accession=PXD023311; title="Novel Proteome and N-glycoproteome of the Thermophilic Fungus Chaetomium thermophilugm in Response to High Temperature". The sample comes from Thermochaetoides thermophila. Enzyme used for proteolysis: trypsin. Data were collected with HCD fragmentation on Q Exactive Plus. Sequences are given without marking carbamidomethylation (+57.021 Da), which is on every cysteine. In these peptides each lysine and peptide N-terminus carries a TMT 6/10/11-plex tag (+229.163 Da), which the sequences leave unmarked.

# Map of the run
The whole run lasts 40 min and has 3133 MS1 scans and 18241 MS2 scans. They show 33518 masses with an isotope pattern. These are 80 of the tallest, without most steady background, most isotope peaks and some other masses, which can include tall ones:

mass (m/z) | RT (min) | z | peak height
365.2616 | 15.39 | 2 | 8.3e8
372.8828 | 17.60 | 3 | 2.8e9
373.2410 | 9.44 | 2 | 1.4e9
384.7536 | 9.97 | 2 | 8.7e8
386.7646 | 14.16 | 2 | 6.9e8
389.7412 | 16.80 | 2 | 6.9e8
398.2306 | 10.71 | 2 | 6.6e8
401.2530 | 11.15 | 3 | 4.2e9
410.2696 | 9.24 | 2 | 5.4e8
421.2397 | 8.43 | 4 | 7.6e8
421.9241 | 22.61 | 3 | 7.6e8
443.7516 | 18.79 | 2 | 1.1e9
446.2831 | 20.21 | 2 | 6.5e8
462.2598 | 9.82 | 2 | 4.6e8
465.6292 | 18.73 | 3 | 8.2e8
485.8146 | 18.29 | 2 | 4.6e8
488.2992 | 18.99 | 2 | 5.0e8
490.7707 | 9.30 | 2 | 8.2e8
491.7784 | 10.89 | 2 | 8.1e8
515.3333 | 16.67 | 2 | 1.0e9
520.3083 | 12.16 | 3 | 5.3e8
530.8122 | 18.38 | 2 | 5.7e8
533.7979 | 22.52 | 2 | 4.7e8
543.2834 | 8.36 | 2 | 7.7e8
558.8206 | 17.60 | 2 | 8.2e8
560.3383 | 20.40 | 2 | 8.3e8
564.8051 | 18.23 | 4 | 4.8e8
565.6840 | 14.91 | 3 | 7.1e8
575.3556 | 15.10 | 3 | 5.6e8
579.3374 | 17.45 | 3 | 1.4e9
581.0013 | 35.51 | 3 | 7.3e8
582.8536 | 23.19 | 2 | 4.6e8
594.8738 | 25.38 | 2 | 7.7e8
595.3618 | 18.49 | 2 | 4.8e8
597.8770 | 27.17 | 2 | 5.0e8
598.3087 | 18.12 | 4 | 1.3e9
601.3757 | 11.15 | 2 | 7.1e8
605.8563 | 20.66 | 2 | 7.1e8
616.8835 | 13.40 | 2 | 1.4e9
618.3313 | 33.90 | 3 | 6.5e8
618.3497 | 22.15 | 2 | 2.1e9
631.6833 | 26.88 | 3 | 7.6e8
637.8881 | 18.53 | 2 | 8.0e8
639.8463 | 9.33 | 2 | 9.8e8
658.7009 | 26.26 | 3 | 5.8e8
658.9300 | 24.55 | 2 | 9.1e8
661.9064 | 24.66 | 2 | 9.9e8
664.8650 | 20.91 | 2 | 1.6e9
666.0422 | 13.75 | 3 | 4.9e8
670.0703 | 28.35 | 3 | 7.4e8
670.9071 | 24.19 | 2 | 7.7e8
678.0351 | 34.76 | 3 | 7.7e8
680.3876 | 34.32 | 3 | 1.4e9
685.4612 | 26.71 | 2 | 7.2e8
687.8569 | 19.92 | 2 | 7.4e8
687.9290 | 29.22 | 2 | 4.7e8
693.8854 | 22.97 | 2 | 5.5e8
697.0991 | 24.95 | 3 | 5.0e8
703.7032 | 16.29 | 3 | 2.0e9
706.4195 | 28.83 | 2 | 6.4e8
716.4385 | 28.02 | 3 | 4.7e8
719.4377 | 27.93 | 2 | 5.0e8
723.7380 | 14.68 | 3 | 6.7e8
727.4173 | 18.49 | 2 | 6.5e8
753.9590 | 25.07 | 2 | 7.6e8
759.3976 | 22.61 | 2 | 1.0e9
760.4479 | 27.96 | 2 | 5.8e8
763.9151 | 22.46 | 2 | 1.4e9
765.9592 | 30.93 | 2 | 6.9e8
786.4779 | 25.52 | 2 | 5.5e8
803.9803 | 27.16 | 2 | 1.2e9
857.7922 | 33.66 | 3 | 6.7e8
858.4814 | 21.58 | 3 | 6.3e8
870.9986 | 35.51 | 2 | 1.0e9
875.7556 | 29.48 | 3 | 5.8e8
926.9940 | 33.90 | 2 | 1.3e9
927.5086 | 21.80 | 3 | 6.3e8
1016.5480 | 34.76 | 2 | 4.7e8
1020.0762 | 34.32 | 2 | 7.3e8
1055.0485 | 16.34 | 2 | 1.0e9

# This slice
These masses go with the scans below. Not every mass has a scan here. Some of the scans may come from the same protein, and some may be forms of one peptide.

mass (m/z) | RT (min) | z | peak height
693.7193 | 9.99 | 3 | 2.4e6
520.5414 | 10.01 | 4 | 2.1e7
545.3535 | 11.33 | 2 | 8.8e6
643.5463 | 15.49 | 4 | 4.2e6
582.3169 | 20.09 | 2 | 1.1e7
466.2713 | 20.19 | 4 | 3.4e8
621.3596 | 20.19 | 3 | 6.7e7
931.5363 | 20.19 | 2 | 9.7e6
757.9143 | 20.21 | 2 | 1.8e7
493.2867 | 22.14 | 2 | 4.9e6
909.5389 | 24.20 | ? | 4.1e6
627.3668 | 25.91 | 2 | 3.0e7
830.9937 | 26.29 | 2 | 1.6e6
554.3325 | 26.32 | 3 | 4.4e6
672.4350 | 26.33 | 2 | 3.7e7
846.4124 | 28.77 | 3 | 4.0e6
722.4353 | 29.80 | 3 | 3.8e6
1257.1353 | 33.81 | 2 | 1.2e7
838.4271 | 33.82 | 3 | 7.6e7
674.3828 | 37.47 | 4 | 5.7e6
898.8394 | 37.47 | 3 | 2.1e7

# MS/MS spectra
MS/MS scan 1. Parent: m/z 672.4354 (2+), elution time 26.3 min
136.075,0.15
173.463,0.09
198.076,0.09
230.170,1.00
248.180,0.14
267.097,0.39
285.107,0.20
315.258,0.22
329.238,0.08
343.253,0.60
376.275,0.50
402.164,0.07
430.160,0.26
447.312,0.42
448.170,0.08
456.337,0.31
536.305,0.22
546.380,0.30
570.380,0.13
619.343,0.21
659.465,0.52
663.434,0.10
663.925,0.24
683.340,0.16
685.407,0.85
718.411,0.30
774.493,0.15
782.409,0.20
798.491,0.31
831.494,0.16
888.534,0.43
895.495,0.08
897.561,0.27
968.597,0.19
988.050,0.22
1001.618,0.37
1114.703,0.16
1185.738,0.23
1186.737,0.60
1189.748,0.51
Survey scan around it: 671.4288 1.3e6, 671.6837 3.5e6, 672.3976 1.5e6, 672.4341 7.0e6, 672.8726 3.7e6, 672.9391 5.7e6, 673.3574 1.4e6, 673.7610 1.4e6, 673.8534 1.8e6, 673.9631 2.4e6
Identified fragments:
| m/z | ion |
|---|---|
| 376.275 | y1+ |
| 447.312 | y2+ |
| 546.380 | y3+ |
| 659.465 | y4+ |
| 774.493 | y5+ |
| 888.534 | y6+ |
| 1001.618 | y7+ |
| 343.253 | b1+ |
| 456.337 | b2+ |
| 570.380 | b3+ |
| 685.407 | b4+ |
| 798.491 | b5+ |
| 897.561 | b6+ |
| 968.597 | b7+ |
| 315.258 | a1+ |
| 663.434 | precursor-H2O++ |
| 663.925 | precursor-NH3++ |
| 230.170 | whole tag |
Sequences that fit:
1. LINDIVAK | 99%
Protein: UBX domain-containing protein (CTHT_0069140, G0SH90, Chaetomium thermophilum)

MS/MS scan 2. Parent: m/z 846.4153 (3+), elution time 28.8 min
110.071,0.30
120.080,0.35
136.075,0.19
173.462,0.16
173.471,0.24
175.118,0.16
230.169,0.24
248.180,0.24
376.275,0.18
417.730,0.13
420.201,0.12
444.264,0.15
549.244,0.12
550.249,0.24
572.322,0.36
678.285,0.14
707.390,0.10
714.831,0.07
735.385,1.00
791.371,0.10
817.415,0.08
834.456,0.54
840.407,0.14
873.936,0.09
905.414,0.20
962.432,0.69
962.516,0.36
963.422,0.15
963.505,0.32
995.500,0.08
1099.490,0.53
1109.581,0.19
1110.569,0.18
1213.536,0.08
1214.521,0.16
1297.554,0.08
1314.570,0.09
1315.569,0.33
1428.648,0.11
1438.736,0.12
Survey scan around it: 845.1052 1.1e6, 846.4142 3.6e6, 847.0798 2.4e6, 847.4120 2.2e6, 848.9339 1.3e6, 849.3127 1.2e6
Identified fragments:
| m/z | ion |
|---|---|
| 175.118 | y1+ |
| 420.201 | y3+ |
| 549.244 | y4+ |
| 678.285 | y5+ |
| 791.371 | y6+ |
| 905.414 | y7+ |
| 962.432 | y8+ |
| 1099.490 | y9+ |
| 550.249 | y9++ |
| 1214.521 | y10+ |
| 1315.569 | y11+ |
| 1428.648 | y12+ |
| 714.831 | y12++ |
| 444.264 | b2+ |
| 572.322 | b4+ |
| 735.385 | b5+ |
| 834.456 | b6+ |
| 962.516 | b7+ |
| 1109.581 | b8+ |
| 1438.736 | b11+ |
| 873.936 | b14++ |
| 1297.554 | y11-H2O+ |
| 707.390 | a5+ |
| 840.407 | precursor-H2O+++ |
| 110.071 | imm(H) |
| 120.080 | imm(F) |
| 136.075 | imm(Y) |
| 230.169 | whole tag |
Sequences that fit:
1. VDGAYVQFLTN(deam)HGNLEENMR | 98%
Protein: 60S ribosomal protein L10-like protein (CTHT_0063830, G0SEI1, Chaetomium thermophilum)

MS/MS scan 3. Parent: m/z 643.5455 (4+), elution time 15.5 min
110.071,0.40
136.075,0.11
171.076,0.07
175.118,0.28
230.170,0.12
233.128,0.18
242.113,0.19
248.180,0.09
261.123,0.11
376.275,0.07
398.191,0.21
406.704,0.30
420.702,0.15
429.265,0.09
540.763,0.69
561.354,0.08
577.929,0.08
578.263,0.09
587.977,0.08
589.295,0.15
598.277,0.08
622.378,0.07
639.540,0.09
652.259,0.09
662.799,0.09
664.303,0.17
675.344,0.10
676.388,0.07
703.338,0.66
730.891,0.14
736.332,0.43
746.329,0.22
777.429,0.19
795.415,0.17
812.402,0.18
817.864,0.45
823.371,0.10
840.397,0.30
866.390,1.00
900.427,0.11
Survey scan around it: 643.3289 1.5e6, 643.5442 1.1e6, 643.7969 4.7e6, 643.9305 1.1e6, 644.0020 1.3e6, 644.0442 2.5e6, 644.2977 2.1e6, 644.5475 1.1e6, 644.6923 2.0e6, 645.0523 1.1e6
Identified fragments:
| m/z | ion |
|---|---|
| 175.118 | y1+ |
| 664.303 | y5+ |
| 540.763 | y8++ |
| 598.277 | y9++ |
| 662.799 | y10++ |
| 736.332 | y11++ |
| 817.864 | y12++ |
| 866.390 | y13++ |
| 577.929 | y13+++ |
| 429.265 | b2+ |
| 589.295 | b3+ |
| 703.338 | b4+ |
| 840.397 | b5+ |
| 420.702 | b5++ |
| 746.329 | b10++ |
| 900.427 | y7-NH3+ |
| 823.371 | b5-NH3+ |
| 675.344 | a4+ |
| 812.402 | a5+ |
| 233.128 | internal PY-CO |
| 261.123 | internal PY |
| 652.259 | internal PYFED |
| 110.071 | imm(H) |
| 136.075 | imm(Y) |
| 230.170 | whole tag |
| 578.263 | y13+++ M+1 |
Sequences that fit:
1. QACNHPYFEDYPRPNYDR | 99%
Protein: Cyclin-dependent kinase 1 (CTHT_0041820, G0SAC8, Chaetomium thermophilum)

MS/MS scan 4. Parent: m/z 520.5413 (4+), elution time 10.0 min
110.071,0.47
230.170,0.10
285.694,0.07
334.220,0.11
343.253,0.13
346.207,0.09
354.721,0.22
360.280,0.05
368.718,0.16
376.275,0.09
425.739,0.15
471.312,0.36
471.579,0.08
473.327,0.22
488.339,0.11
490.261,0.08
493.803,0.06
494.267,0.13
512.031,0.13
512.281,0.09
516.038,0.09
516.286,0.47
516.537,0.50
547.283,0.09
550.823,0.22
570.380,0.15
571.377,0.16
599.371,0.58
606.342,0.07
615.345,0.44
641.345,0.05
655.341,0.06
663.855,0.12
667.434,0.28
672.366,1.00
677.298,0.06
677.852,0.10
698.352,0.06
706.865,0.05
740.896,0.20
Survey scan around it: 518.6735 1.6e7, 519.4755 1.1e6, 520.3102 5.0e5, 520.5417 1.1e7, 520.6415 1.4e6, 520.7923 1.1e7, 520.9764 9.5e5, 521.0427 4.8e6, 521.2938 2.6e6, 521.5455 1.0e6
Identified fragments:
| m/z | ion |
|---|---|
| 376.275 | y1+ |
| 473.327 | y2+ |
| 570.380 | y3+ |
| 285.694 | y3++ |
| 667.434 | y4+ |
| 334.220 | y4++ |
| 493.803 | y6++ |
| 550.823 | y7++ |
| 615.345 | y8++ |
| 672.366 | y9++ |
| 740.896 | y10++ |
| 494.267 | y10+++ |
| 343.253 | b1+ |
| 471.312 | b2+ |
| 599.371 | b3+ |
| 368.718 | b4++ |
| 425.739 | b5++ |
| 490.261 | b6++ |
| 547.283 | b7++ |
| 706.865 | b9++ |
| 471.579 | b9+++ |
| 606.342 | y8-H2O++ |
| 663.855 | y9-NH3++ |
| 698.352 | b9-NH3++ |
| 571.377 | a3+ |
| 516.038 | precursor-H2O++++ |
| 516.286 | precursor-NH3++++ |
| 110.071 | imm(H) |
| 230.170 | whole tag |
| 516.537 | precursor-NH3++++ M+1 |
Sequences that fit:
1. LQQHNENYRPPPK | 99%
Protein: UBX domain-containing protein (CTHT_0069140, G0SH90, Chaetomium thermophilum)

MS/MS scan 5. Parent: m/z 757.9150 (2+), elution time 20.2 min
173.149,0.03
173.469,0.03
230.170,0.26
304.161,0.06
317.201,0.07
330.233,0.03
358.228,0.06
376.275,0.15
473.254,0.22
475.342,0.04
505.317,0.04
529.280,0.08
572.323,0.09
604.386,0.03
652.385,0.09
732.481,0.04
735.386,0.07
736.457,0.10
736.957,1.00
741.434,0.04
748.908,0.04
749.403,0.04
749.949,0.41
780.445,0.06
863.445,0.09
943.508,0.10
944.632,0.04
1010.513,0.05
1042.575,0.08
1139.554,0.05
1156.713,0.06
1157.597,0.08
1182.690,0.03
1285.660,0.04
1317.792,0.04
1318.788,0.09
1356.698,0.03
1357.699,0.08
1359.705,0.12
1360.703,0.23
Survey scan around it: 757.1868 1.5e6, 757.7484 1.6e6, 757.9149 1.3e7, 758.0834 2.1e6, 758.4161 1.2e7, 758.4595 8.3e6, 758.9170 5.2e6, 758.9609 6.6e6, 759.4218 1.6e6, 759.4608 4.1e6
Identified fragments:
| m/z | ion |
|---|---|
| 376.275 | y1+ |
| 505.317 | y2+ |
| 652.385 | y3+ |
| 780.445 | y4+ |
| 943.508 | y5+ |
| 1042.575 | y6+ |
| 1157.597 | y7+ |
| 358.228 | b1+ |
| 473.254 | b2+ |
| 572.323 | b3+ |
| 735.386 | b4+ |
| 863.445 | b5+ |
| 1010.513 | b6+ |
| 1139.554 | b7+ |
| 330.233 | a1+ |
| 748.908 | precursor-H2O++ |
| 749.403 | precursor-NH3++ |
| 230.170 | whole tag |
Sequences that fit:
1. QDVYQFEK | 99%
Protein: Annexin (CTHT_0042110, G0SAF7, Chaetomium thermophilum)

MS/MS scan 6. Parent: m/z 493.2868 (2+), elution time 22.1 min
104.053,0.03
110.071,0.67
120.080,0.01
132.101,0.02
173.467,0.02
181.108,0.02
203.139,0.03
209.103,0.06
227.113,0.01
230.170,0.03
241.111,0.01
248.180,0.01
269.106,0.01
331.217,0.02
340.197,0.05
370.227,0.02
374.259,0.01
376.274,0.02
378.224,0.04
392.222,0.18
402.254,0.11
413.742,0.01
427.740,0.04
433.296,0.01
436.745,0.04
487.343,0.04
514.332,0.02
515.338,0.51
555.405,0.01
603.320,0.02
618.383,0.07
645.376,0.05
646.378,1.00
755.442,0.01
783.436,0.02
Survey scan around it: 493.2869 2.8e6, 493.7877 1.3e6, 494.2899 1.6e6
Identified fragments:
| m/z | ion |
|---|---|
| 132.101 | y1+ |
| 203.139 | y2+ |
| 340.197 | y3+ |
| 331.217 | b1+ |
| 402.254 | b2+ |
| 515.338 | b3+ |
| 646.378 | b4+ |
| 783.436 | b5+ |
| 392.222 | b5++ |
| 427.740 | b6++ |
| 374.259 | a2+ |
| 487.343 | a3+ |
| 618.383 | a4+ |
| 755.442 | a5+ |
| 181.108 | internal HA-CO |
| 209.103 | internal HA |
| 241.111 | internal MH-CO |
| 269.106 | internal MH |
| 104.053 | imm(M) |
| 110.071 | imm(H) |
| 230.170 | whole tag |
Sequences that fit:
1. TALMHAL | 99%
Protein: Urease accessory protein ureG-like protein (CTHT_0002190, G0RZ97, Chaetomium thermophilum)

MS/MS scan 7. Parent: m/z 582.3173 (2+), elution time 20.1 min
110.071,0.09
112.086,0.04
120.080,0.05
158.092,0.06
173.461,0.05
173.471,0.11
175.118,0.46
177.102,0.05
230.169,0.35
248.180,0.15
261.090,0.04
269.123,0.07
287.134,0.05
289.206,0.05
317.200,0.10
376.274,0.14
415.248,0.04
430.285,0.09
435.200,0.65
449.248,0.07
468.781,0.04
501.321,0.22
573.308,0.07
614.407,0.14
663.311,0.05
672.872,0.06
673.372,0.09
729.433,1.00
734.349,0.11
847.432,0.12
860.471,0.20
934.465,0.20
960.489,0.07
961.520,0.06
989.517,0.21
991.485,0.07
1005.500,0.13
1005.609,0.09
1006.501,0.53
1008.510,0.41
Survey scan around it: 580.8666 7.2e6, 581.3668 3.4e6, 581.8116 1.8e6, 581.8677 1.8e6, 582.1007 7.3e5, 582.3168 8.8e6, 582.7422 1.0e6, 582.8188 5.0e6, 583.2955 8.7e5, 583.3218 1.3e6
Identified fragments:
| m/z | ion |
|---|---|
| 175.118 | y1+ |
| 435.200 | y3+ |
| 663.311 | y5+ |
| 734.349 | y6+ |
| 847.432 | y7+ |
| 317.200 | b1+ |
| 430.285 | b2+ |
| 501.321 | b3+ |
| 614.407 | b4+ |
| 729.433 | b5+ |
| 860.471 | b6+ |
| 989.517 | b7+ |
| 158.092 | y1-NH3+ |
| 287.134 | y2-NH3+ |
| 289.206 | a1+ |
| 961.520 | a7+ |
| 573.308 | precursor-H2O++ |
| 261.090 | internal ME |
| 112.086 | imm(R-NH3) |
| 230.169 | whole tag |
Sequences that fit:
1. SLALDMER | 99%
Protein: DUF1776-domain-containing protein (CTHT_0059220, G0SD76, Chaetomium thermophilum)

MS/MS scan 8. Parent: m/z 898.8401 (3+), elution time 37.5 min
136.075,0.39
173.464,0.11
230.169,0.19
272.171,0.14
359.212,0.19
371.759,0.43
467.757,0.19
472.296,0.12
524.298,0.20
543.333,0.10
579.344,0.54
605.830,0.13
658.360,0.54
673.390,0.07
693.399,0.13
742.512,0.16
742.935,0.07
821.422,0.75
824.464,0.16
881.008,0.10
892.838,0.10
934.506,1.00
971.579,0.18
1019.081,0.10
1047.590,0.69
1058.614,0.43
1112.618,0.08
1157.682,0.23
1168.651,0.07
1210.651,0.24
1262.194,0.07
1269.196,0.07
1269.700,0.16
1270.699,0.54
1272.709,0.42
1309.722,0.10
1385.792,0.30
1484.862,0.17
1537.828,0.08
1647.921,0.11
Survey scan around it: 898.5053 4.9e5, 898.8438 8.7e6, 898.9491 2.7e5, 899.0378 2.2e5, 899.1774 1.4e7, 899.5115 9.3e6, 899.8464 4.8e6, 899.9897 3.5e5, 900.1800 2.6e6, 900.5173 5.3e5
Identified fragments:
| m/z | ion |
|---|---|
| 272.171 | y2+ |
| 742.512 | y4+ |
| 371.759 | y4++ |
| 971.579 | y7+ |
| 1058.614 | y8+ |
| 1157.682 | y9+ |
| 579.344 | y9++ |
| 1272.709 | y10+ |
| 1385.792 | y11+ |
| 693.399 | y11++ |
| 1484.862 | y12+ |
| 742.935 | y12++ |
| 1647.921 | y13+ |
| 824.464 | y13++ |
| 881.008 | y14++ |
| 1019.081 | y16++ |
| 1168.651 | y19++ |
| 359.212 | b1+ |
| 472.296 | b2+ |
| 543.333 | b3+ |
| 658.360 | b4+ |
| 821.422 | b5+ |
| 934.506 | b6+ |
| 1047.590 | b7+ |
| 1210.651 | b8+ |
| 1309.722 | b9+ |
| 1537.828 | b11+ |
| 892.838 | precursor-H2O+++ |
| 136.075 | imm(Y) |
| 230.169 | whole tag |
Sequences that fit:
1. ELADYIIYVIDVSGGDKIPR | 99%
Protein: Urease accessory protein ureG-like protein (CTHT_0002190, G0RZ97, Chaetomium thermophilum)

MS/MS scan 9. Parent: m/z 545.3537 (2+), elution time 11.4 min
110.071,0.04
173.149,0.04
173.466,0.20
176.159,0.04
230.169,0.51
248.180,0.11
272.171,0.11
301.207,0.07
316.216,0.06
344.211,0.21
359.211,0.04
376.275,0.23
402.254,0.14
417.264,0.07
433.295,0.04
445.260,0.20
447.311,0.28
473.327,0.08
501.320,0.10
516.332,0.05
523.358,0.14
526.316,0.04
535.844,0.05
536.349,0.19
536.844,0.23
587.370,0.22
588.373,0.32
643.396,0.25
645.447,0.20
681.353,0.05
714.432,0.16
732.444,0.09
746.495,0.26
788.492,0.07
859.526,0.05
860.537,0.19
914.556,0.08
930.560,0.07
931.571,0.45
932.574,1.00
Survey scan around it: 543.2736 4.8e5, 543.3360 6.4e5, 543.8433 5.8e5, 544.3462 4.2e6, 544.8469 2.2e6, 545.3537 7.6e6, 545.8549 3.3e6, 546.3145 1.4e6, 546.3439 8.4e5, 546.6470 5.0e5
Identified fragments:
| m/z | ion |
|---|---|
| 376.275 | y1+ |
| 645.447 | y4+ |
| 746.495 | y5+ |
| 344.211 | b2+ |
| 445.260 | b3+ |
| 714.432 | b6+ |
| 316.216 | a2+ |
| 417.264 | a3+ |
| 536.349 | precursor-H2O++ |
| 536.844 | precursor-NH3++ |
| 230.169 | whole tag |
Sequences that fit:
1. GGTAVVK | 65%
Protein: UBX domain-containing protein (CTHT_0069140, G0SH90, Chaetomium thermophilum), if the peptide is right

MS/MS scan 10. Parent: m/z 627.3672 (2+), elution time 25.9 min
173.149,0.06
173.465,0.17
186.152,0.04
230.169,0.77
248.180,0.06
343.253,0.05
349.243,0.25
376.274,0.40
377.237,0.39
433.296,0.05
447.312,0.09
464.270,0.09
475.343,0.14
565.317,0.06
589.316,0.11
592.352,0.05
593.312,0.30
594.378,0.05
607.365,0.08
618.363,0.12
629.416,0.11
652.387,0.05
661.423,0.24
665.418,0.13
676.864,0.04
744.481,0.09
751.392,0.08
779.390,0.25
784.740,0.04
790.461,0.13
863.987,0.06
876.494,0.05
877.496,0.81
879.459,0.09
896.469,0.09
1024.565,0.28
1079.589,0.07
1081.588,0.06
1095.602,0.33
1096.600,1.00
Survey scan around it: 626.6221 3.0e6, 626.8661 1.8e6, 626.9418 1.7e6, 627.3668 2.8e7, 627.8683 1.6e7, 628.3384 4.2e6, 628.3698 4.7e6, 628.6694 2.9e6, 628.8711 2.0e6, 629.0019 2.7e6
Identified fragments:
| m/z | ion |
|---|---|
| 447.312 | y2+ |
| 594.378 | y3+ |
| 665.418 | y4+ |
| 877.496 | y6+ |
| 377.237 | b1+ |
| 589.316 | b3+ |
| 349.243 | a1+ |
| 618.363 | precursor-H2O++ |
| 230.169 | whole tag |
Sequences that fit:
1. FPDAFKA | 40%
Protein: 60S ribosomal protein L10-like protein (CTHT_0063830, G0SEI1, Chaetomium thermophilum), if the peptide is right

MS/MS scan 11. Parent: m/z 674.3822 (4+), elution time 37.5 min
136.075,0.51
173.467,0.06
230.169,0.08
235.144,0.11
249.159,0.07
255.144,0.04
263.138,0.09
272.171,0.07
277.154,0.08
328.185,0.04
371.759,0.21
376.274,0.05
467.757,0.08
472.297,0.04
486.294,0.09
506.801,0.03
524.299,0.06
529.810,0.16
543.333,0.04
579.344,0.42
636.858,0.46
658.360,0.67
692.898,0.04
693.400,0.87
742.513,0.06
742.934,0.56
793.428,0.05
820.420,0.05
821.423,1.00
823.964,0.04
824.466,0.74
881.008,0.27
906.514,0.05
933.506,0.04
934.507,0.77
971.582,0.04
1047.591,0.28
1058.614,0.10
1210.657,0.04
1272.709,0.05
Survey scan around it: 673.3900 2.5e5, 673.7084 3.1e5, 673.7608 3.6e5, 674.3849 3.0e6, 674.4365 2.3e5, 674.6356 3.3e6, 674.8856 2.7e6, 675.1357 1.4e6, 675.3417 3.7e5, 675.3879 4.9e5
The same neutral mass as scan 8, at another charge and at about the same time. Shared peaks include that scan's y7+, y8+, y9++, y10+, y11++, y12++, y13++ and y14++.
Identified fragments:
| m/z | ion |
|---|---|
| 272.171 | y2+ |
| 742.513 | y4+ |
| 371.759 | y4++ |
| 971.582 | y7+ |
| 486.294 | y7++ |
| 1058.614 | y8+ |
| 529.810 | y8++ |
| 579.344 | y9++ |
| 1272.709 | y10+ |
| 636.858 | y10++ |
| 693.400 | y11++ |
| 742.934 | y12++ |
| 824.466 | y13++ |
| 881.008 | y14++ |
| 472.297 | b2+ |
| 543.333 | b3+ |
| 658.360 | b4+ |
| 821.423 | b5+ |
| 934.507 | b6+ |
| 1047.591 | b7+ |
| 1210.657 | b8+ |
| 255.144 | y2-NH3+ |
| 793.428 | a5+ |
| 906.514 | a6+ |
| 235.144 | internal YV-CO |
| 249.159 | internal YI-CO |
| 263.138 | internal YV |
| 277.154 | internal YI |
| 328.185 | internal VID |
| 136.075 | imm(Y) |
| 230.169 | whole tag |
Sequences that fit:
1. ELADYIIYVIDVSGGDKIPR | 99%
Protein: Urease accessory protein ureG-like protein (CTHT_0002190, G0RZ97, Chaetomium thermophilum)

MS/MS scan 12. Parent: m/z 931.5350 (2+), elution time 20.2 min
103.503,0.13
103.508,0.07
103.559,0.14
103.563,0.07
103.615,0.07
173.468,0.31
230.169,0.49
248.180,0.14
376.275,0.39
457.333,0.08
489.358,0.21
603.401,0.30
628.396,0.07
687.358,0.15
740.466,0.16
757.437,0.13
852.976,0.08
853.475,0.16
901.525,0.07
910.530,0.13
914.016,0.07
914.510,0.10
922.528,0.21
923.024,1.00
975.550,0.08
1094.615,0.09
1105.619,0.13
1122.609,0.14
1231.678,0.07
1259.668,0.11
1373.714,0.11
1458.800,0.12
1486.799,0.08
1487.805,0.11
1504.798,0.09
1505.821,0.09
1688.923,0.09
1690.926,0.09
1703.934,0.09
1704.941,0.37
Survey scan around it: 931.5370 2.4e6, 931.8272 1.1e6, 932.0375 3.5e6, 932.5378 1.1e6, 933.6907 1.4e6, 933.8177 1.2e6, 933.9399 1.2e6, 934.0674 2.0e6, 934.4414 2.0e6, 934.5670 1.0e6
Identified fragments:
| m/z | ion |
|---|---|
| 376.275 | y1+ |
| 489.358 | y2+ |
| 603.401 | y3+ |
| 740.466 | y4+ |
| 628.396 | b3+ |
| 757.437 | b4+ |
| 975.550 | b6+ |
| 1122.609 | b7+ |
| 1259.668 | b8+ |
| 1373.714 | b9+ |
| 687.358 | b9++ |
| 1486.799 | b10+ |
| 1094.615 | a7+ |
| 1231.678 | a8+ |
| 1458.800 | a10+ |
| 922.528 | precursor-H2O++ |
| 923.024 | precursor-NH3++ |
| 230.169 | whole tag |
| 1487.805 | b10+ M+1 |
Sequences that fit:
1. IREEFAFHNLK | 99%
Protein: Putative GTP binding protein (CTHT_0001700, G0RZ49, Chaetomium thermophilum)

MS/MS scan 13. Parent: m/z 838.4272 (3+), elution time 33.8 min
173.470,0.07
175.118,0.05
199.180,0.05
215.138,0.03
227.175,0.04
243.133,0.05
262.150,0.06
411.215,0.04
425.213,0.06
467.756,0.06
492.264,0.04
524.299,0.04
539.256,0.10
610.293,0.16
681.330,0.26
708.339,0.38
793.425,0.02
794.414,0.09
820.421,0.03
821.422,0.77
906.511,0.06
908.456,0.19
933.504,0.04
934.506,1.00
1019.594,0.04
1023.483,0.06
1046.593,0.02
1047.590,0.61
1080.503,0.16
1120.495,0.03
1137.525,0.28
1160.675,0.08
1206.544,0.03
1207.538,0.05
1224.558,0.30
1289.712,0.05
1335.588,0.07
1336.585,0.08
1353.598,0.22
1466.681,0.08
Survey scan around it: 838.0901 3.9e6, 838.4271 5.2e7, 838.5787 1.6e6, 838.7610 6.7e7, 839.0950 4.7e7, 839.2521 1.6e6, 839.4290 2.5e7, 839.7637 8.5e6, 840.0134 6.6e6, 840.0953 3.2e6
Identified fragments:
| m/z | ion |
|---|---|
| 175.118 | y1+ |
| 262.150 | y2+ |
| 425.213 | y3+ |
| 539.256 | y4+ |
| 610.293 | y5+ |
| 681.330 | y6+ |
| 794.414 | y7+ |
| 908.456 | y8+ |
| 1023.483 | y9+ |
| 1080.503 | y10+ |
| 1137.525 | y11+ |
| 1224.558 | y12+ |
| 1353.598 | y13+ |
| 1466.681 | y14+ |
| 492.264 | b2+ |
| 708.339 | b4+ |
| 821.422 | b5+ |
| 934.506 | b6+ |
| 1047.590 | b7+ |
| 1160.675 | b8+ |
| 1289.712 | b9+ |
| 1120.495 | y11-NH3+ |
| 1206.544 | y12-H2O+ |
| 1207.538 | y12-NH3+ |
| 1335.588 | y13-H2O+ |
| 1336.585 | y13-NH3+ |
| 793.425 | a5+ |
| 906.511 | a6+ |
| 1019.594 | a7+ |
| 199.180 | internal LL-CO |
| 215.138 | internal IE-CO |
| 227.175 | internal LL |
| 243.133 | internal IE |
Sequences that fit:
1. FDTDLLLIESGGDNLAANYSR | 99%
Protein: Urease accessory protein ureG-like protein (CTHT_0002190, G0RZ97, Chaetomium thermophilum)

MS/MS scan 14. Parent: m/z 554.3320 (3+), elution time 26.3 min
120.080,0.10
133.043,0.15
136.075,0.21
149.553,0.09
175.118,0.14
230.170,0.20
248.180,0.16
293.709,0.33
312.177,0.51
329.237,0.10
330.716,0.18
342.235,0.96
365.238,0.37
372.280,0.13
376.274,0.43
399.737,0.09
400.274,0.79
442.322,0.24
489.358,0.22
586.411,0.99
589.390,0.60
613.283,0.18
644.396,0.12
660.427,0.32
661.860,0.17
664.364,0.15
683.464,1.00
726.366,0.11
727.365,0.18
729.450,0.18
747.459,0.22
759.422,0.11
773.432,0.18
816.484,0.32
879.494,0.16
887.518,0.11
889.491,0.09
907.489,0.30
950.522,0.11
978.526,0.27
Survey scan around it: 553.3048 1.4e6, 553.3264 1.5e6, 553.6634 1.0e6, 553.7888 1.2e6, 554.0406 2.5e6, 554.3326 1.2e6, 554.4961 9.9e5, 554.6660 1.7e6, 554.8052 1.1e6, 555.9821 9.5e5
Identified fragments:
| m/z | ion |
|---|---|
| 376.274 | y1+ |
| 489.358 | y2+ |
| 586.411 | y3+ |
| 293.709 | y3++ |
| 683.464 | y4+ |
| 342.235 | y4++ |
| 329.237 | b1+ |
| 442.322 | b2+ |
| 589.390 | b3+ |
| 660.427 | b4+ |
| 747.459 | b5+ |
| 907.489 | b6+ |
| 978.526 | b7+ |
| 729.450 | b5-H2O+ |
| 879.494 | a6+ |
| 120.080 | imm(F) |
| 133.043 | imm(C(cam)) |
| 230.170 | whole tag |
Sequences that fit:
1. VIFASCAPPIK | 99%
Protein: Amidophosphoribosyltransferase (CTHT_0062440, G0SE51, Chaetomium thermophilum)

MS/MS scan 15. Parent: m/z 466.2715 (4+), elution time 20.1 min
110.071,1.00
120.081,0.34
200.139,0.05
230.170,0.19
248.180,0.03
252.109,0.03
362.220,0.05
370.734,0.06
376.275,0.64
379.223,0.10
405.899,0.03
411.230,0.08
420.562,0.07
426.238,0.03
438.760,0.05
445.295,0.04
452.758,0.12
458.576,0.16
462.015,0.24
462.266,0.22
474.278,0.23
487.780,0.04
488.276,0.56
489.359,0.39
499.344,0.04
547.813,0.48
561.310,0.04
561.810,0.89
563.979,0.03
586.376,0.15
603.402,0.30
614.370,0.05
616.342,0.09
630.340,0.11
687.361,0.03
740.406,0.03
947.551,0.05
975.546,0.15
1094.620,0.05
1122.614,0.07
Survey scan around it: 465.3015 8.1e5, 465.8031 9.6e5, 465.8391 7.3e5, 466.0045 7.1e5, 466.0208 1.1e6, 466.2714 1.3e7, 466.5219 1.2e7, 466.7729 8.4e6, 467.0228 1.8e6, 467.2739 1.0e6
Same neutral mass as scan 12, in a different charge state and at about the same time. The peaks in common include scan 12's b6+, b7+, b9++, y1+, y2+ and y3+.
Identified fragments:
| m/z | ion |
|---|---|
| 376.275 | y1+ |
| 489.359 | y2+ |
| 603.402 | y3+ |
| 370.734 | y4++ |
| 379.223 | b4++ |
| 452.758 | b5++ |
| 975.546 | b6+ |
| 488.276 | b6++ |
| 1122.614 | b7+ |
| 561.810 | b7++ |
| 630.340 | b8++ |
| 420.562 | b8+++ |
| 687.361 | b9++ |
| 458.576 | b9+++ |
| 586.376 | y3-NH3+ |
| 362.220 | y4-NH3++ |
| 740.406 | b4-NH3+ |
| 947.551 | a6+ |
| 1094.620 | a7+ |
| 462.015 | precursor-NH3++++ |
| 252.109 | internal HN |
| 110.071 | imm(H) |
| 120.081 | imm(F) |
| 230.170 | whole tag |
| 462.266 | precursor-NH3++++ M+1 |
Sequences that fit:
1. IREEFAFHNLK | 99%
Protein: Putative GTP binding protein (CTHT_0001700, G0RZ49, Chaetomium thermophilum)

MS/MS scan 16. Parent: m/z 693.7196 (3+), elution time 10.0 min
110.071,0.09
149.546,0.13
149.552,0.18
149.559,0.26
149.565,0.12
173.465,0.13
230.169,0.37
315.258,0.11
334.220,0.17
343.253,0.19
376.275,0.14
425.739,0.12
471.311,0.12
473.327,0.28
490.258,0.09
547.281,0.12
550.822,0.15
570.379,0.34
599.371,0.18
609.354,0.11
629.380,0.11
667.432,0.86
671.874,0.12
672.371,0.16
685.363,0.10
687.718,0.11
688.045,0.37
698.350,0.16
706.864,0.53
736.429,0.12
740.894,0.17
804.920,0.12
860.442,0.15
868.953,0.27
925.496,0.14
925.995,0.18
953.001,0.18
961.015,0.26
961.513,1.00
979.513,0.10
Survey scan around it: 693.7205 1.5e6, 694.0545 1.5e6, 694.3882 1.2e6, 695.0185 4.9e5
Same neutral mass as scan 4, in a different charge state and at about the same time. Shared peaks include that scan's y1+, y2+, y3+, y4+, y4++, y7++, y9++ and y10++.
Identified fragments:
| m/z | ion |
|---|---|
| 376.275 | y1+ |
| 473.327 | y2+ |
| 570.379 | y3+ |
| 667.432 | y4+ |
| 334.220 | y4++ |
| 550.822 | y7++ |
| 672.371 | y9++ |
| 740.894 | y10++ |
| 804.920 | y11++ |
| 868.953 | y12++ |
| 343.253 | b1+ |
| 471.311 | b2+ |
| 599.371 | b3+ |
| 736.429 | b4+ |
| 425.739 | b5++ |
| 979.513 | b6+ |
| 490.258 | b6++ |
| 547.281 | b7++ |
| 706.864 | b9++ |
| 860.442 | y12-NH3++ |
| 698.350 | b9-NH3++ |
| 315.258 | a1+ |
| 687.718 | precursor-H2O+++ |
| 688.045 | precursor-NH3+++ |
| 110.071 | imm(H) |
| 230.169 | whole tag |
Sequences that fit:
1. LQQHNENYRPPPK | 99%
Protein: UBX domain-containing protein (CTHT_0069140, G0SH90, Chaetomium thermophilum)

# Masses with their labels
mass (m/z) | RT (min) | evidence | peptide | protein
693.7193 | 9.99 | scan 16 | LQQHNENYRPPPK | UBX domain-containing protein (G0SH90)
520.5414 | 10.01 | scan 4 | LQQHNENYRPPPK | UBX domain-containing protein (G0SH90)
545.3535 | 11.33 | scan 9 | GGTAVVK (uncertain) | UBX domain-containing protein (G0SH90), if the peptide is right
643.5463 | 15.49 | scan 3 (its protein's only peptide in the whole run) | QACNHPYFEDYPRPNYDR | Cyclin-dependent kinase 1 (G0SAC8) (rests on one peptide)
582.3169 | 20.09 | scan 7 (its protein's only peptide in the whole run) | SLALDMER | DUF1776-domain-containing protein (G0SD76) (rests on one peptide)
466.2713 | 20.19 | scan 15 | IREEFAFHNLK | Putative GTP binding protein (G0RZ49)
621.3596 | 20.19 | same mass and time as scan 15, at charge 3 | IREEFAFHNLK | Putative GTP binding protein (G0RZ49)
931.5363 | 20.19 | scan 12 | IREEFAFHNLK | Putative GTP binding protein (G0RZ49)
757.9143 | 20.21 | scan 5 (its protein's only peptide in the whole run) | QDVYQFEK | Annexin (G0SAF7) (rests on one peptide)
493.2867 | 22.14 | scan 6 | TALMHAL | Urease accessory protein ureG-like protein (G0RZ97)
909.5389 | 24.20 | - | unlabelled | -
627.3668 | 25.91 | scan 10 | FPDAFKA (only a guess) | 60S ribosomal protein L10-like protein (G0SEI1), if the peptide is right
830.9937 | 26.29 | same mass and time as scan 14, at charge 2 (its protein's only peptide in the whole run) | VIFASCAPPIK | Amidophosphoribosyltransferase (G0SE51) (rests on one peptide)
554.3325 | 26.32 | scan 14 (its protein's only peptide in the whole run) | VIFASCAPPIK | Amidophosphoribosyltransferase (G0SE51) (rests on one peptide)
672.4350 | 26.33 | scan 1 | LINDIVAK | UBX domain-containing protein (G0SH90)
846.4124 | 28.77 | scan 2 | VDGAYVQFLTN(deam)HGNLEENMR | 60S ribosomal protein L10-like protein (G0SEI1)
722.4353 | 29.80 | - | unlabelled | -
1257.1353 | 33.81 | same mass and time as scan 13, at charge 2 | FDTDLLLIESGGDNLAANYSR | Urease accessory protein ureG-like protein (G0RZ97)
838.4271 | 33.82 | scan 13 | FDTDLLLIESGGDNLAANYSR | Urease accessory protein ureG-like protein (G0RZ97)
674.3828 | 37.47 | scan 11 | ELADYIIYVIDVSGGDKIPR | Urease accessory protein ureG-like protein (G0RZ97)
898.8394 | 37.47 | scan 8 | ELADYIIYVIDVSGGDKIPR | Urease accessory protein ureG-like protein (G0RZ97)

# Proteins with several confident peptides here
- Scans 1, 4 and 16: 2 peptides of UBX domain-containing protein (CTHT_0069140, G0SH90, Chaetomium thermophilum). These scans cover residues 115-122 and 229-241 of its 367 residues. Scan 9 may belong here too.
- Scans 6, 8, 11 and 13: 3 peptides of Urease accessory protein ureG-like protein (CTHT_0002190, G0RZ97, Chaetomium thermophilum). These scans cover residues 63-69 and 137-177 of its 269 residues.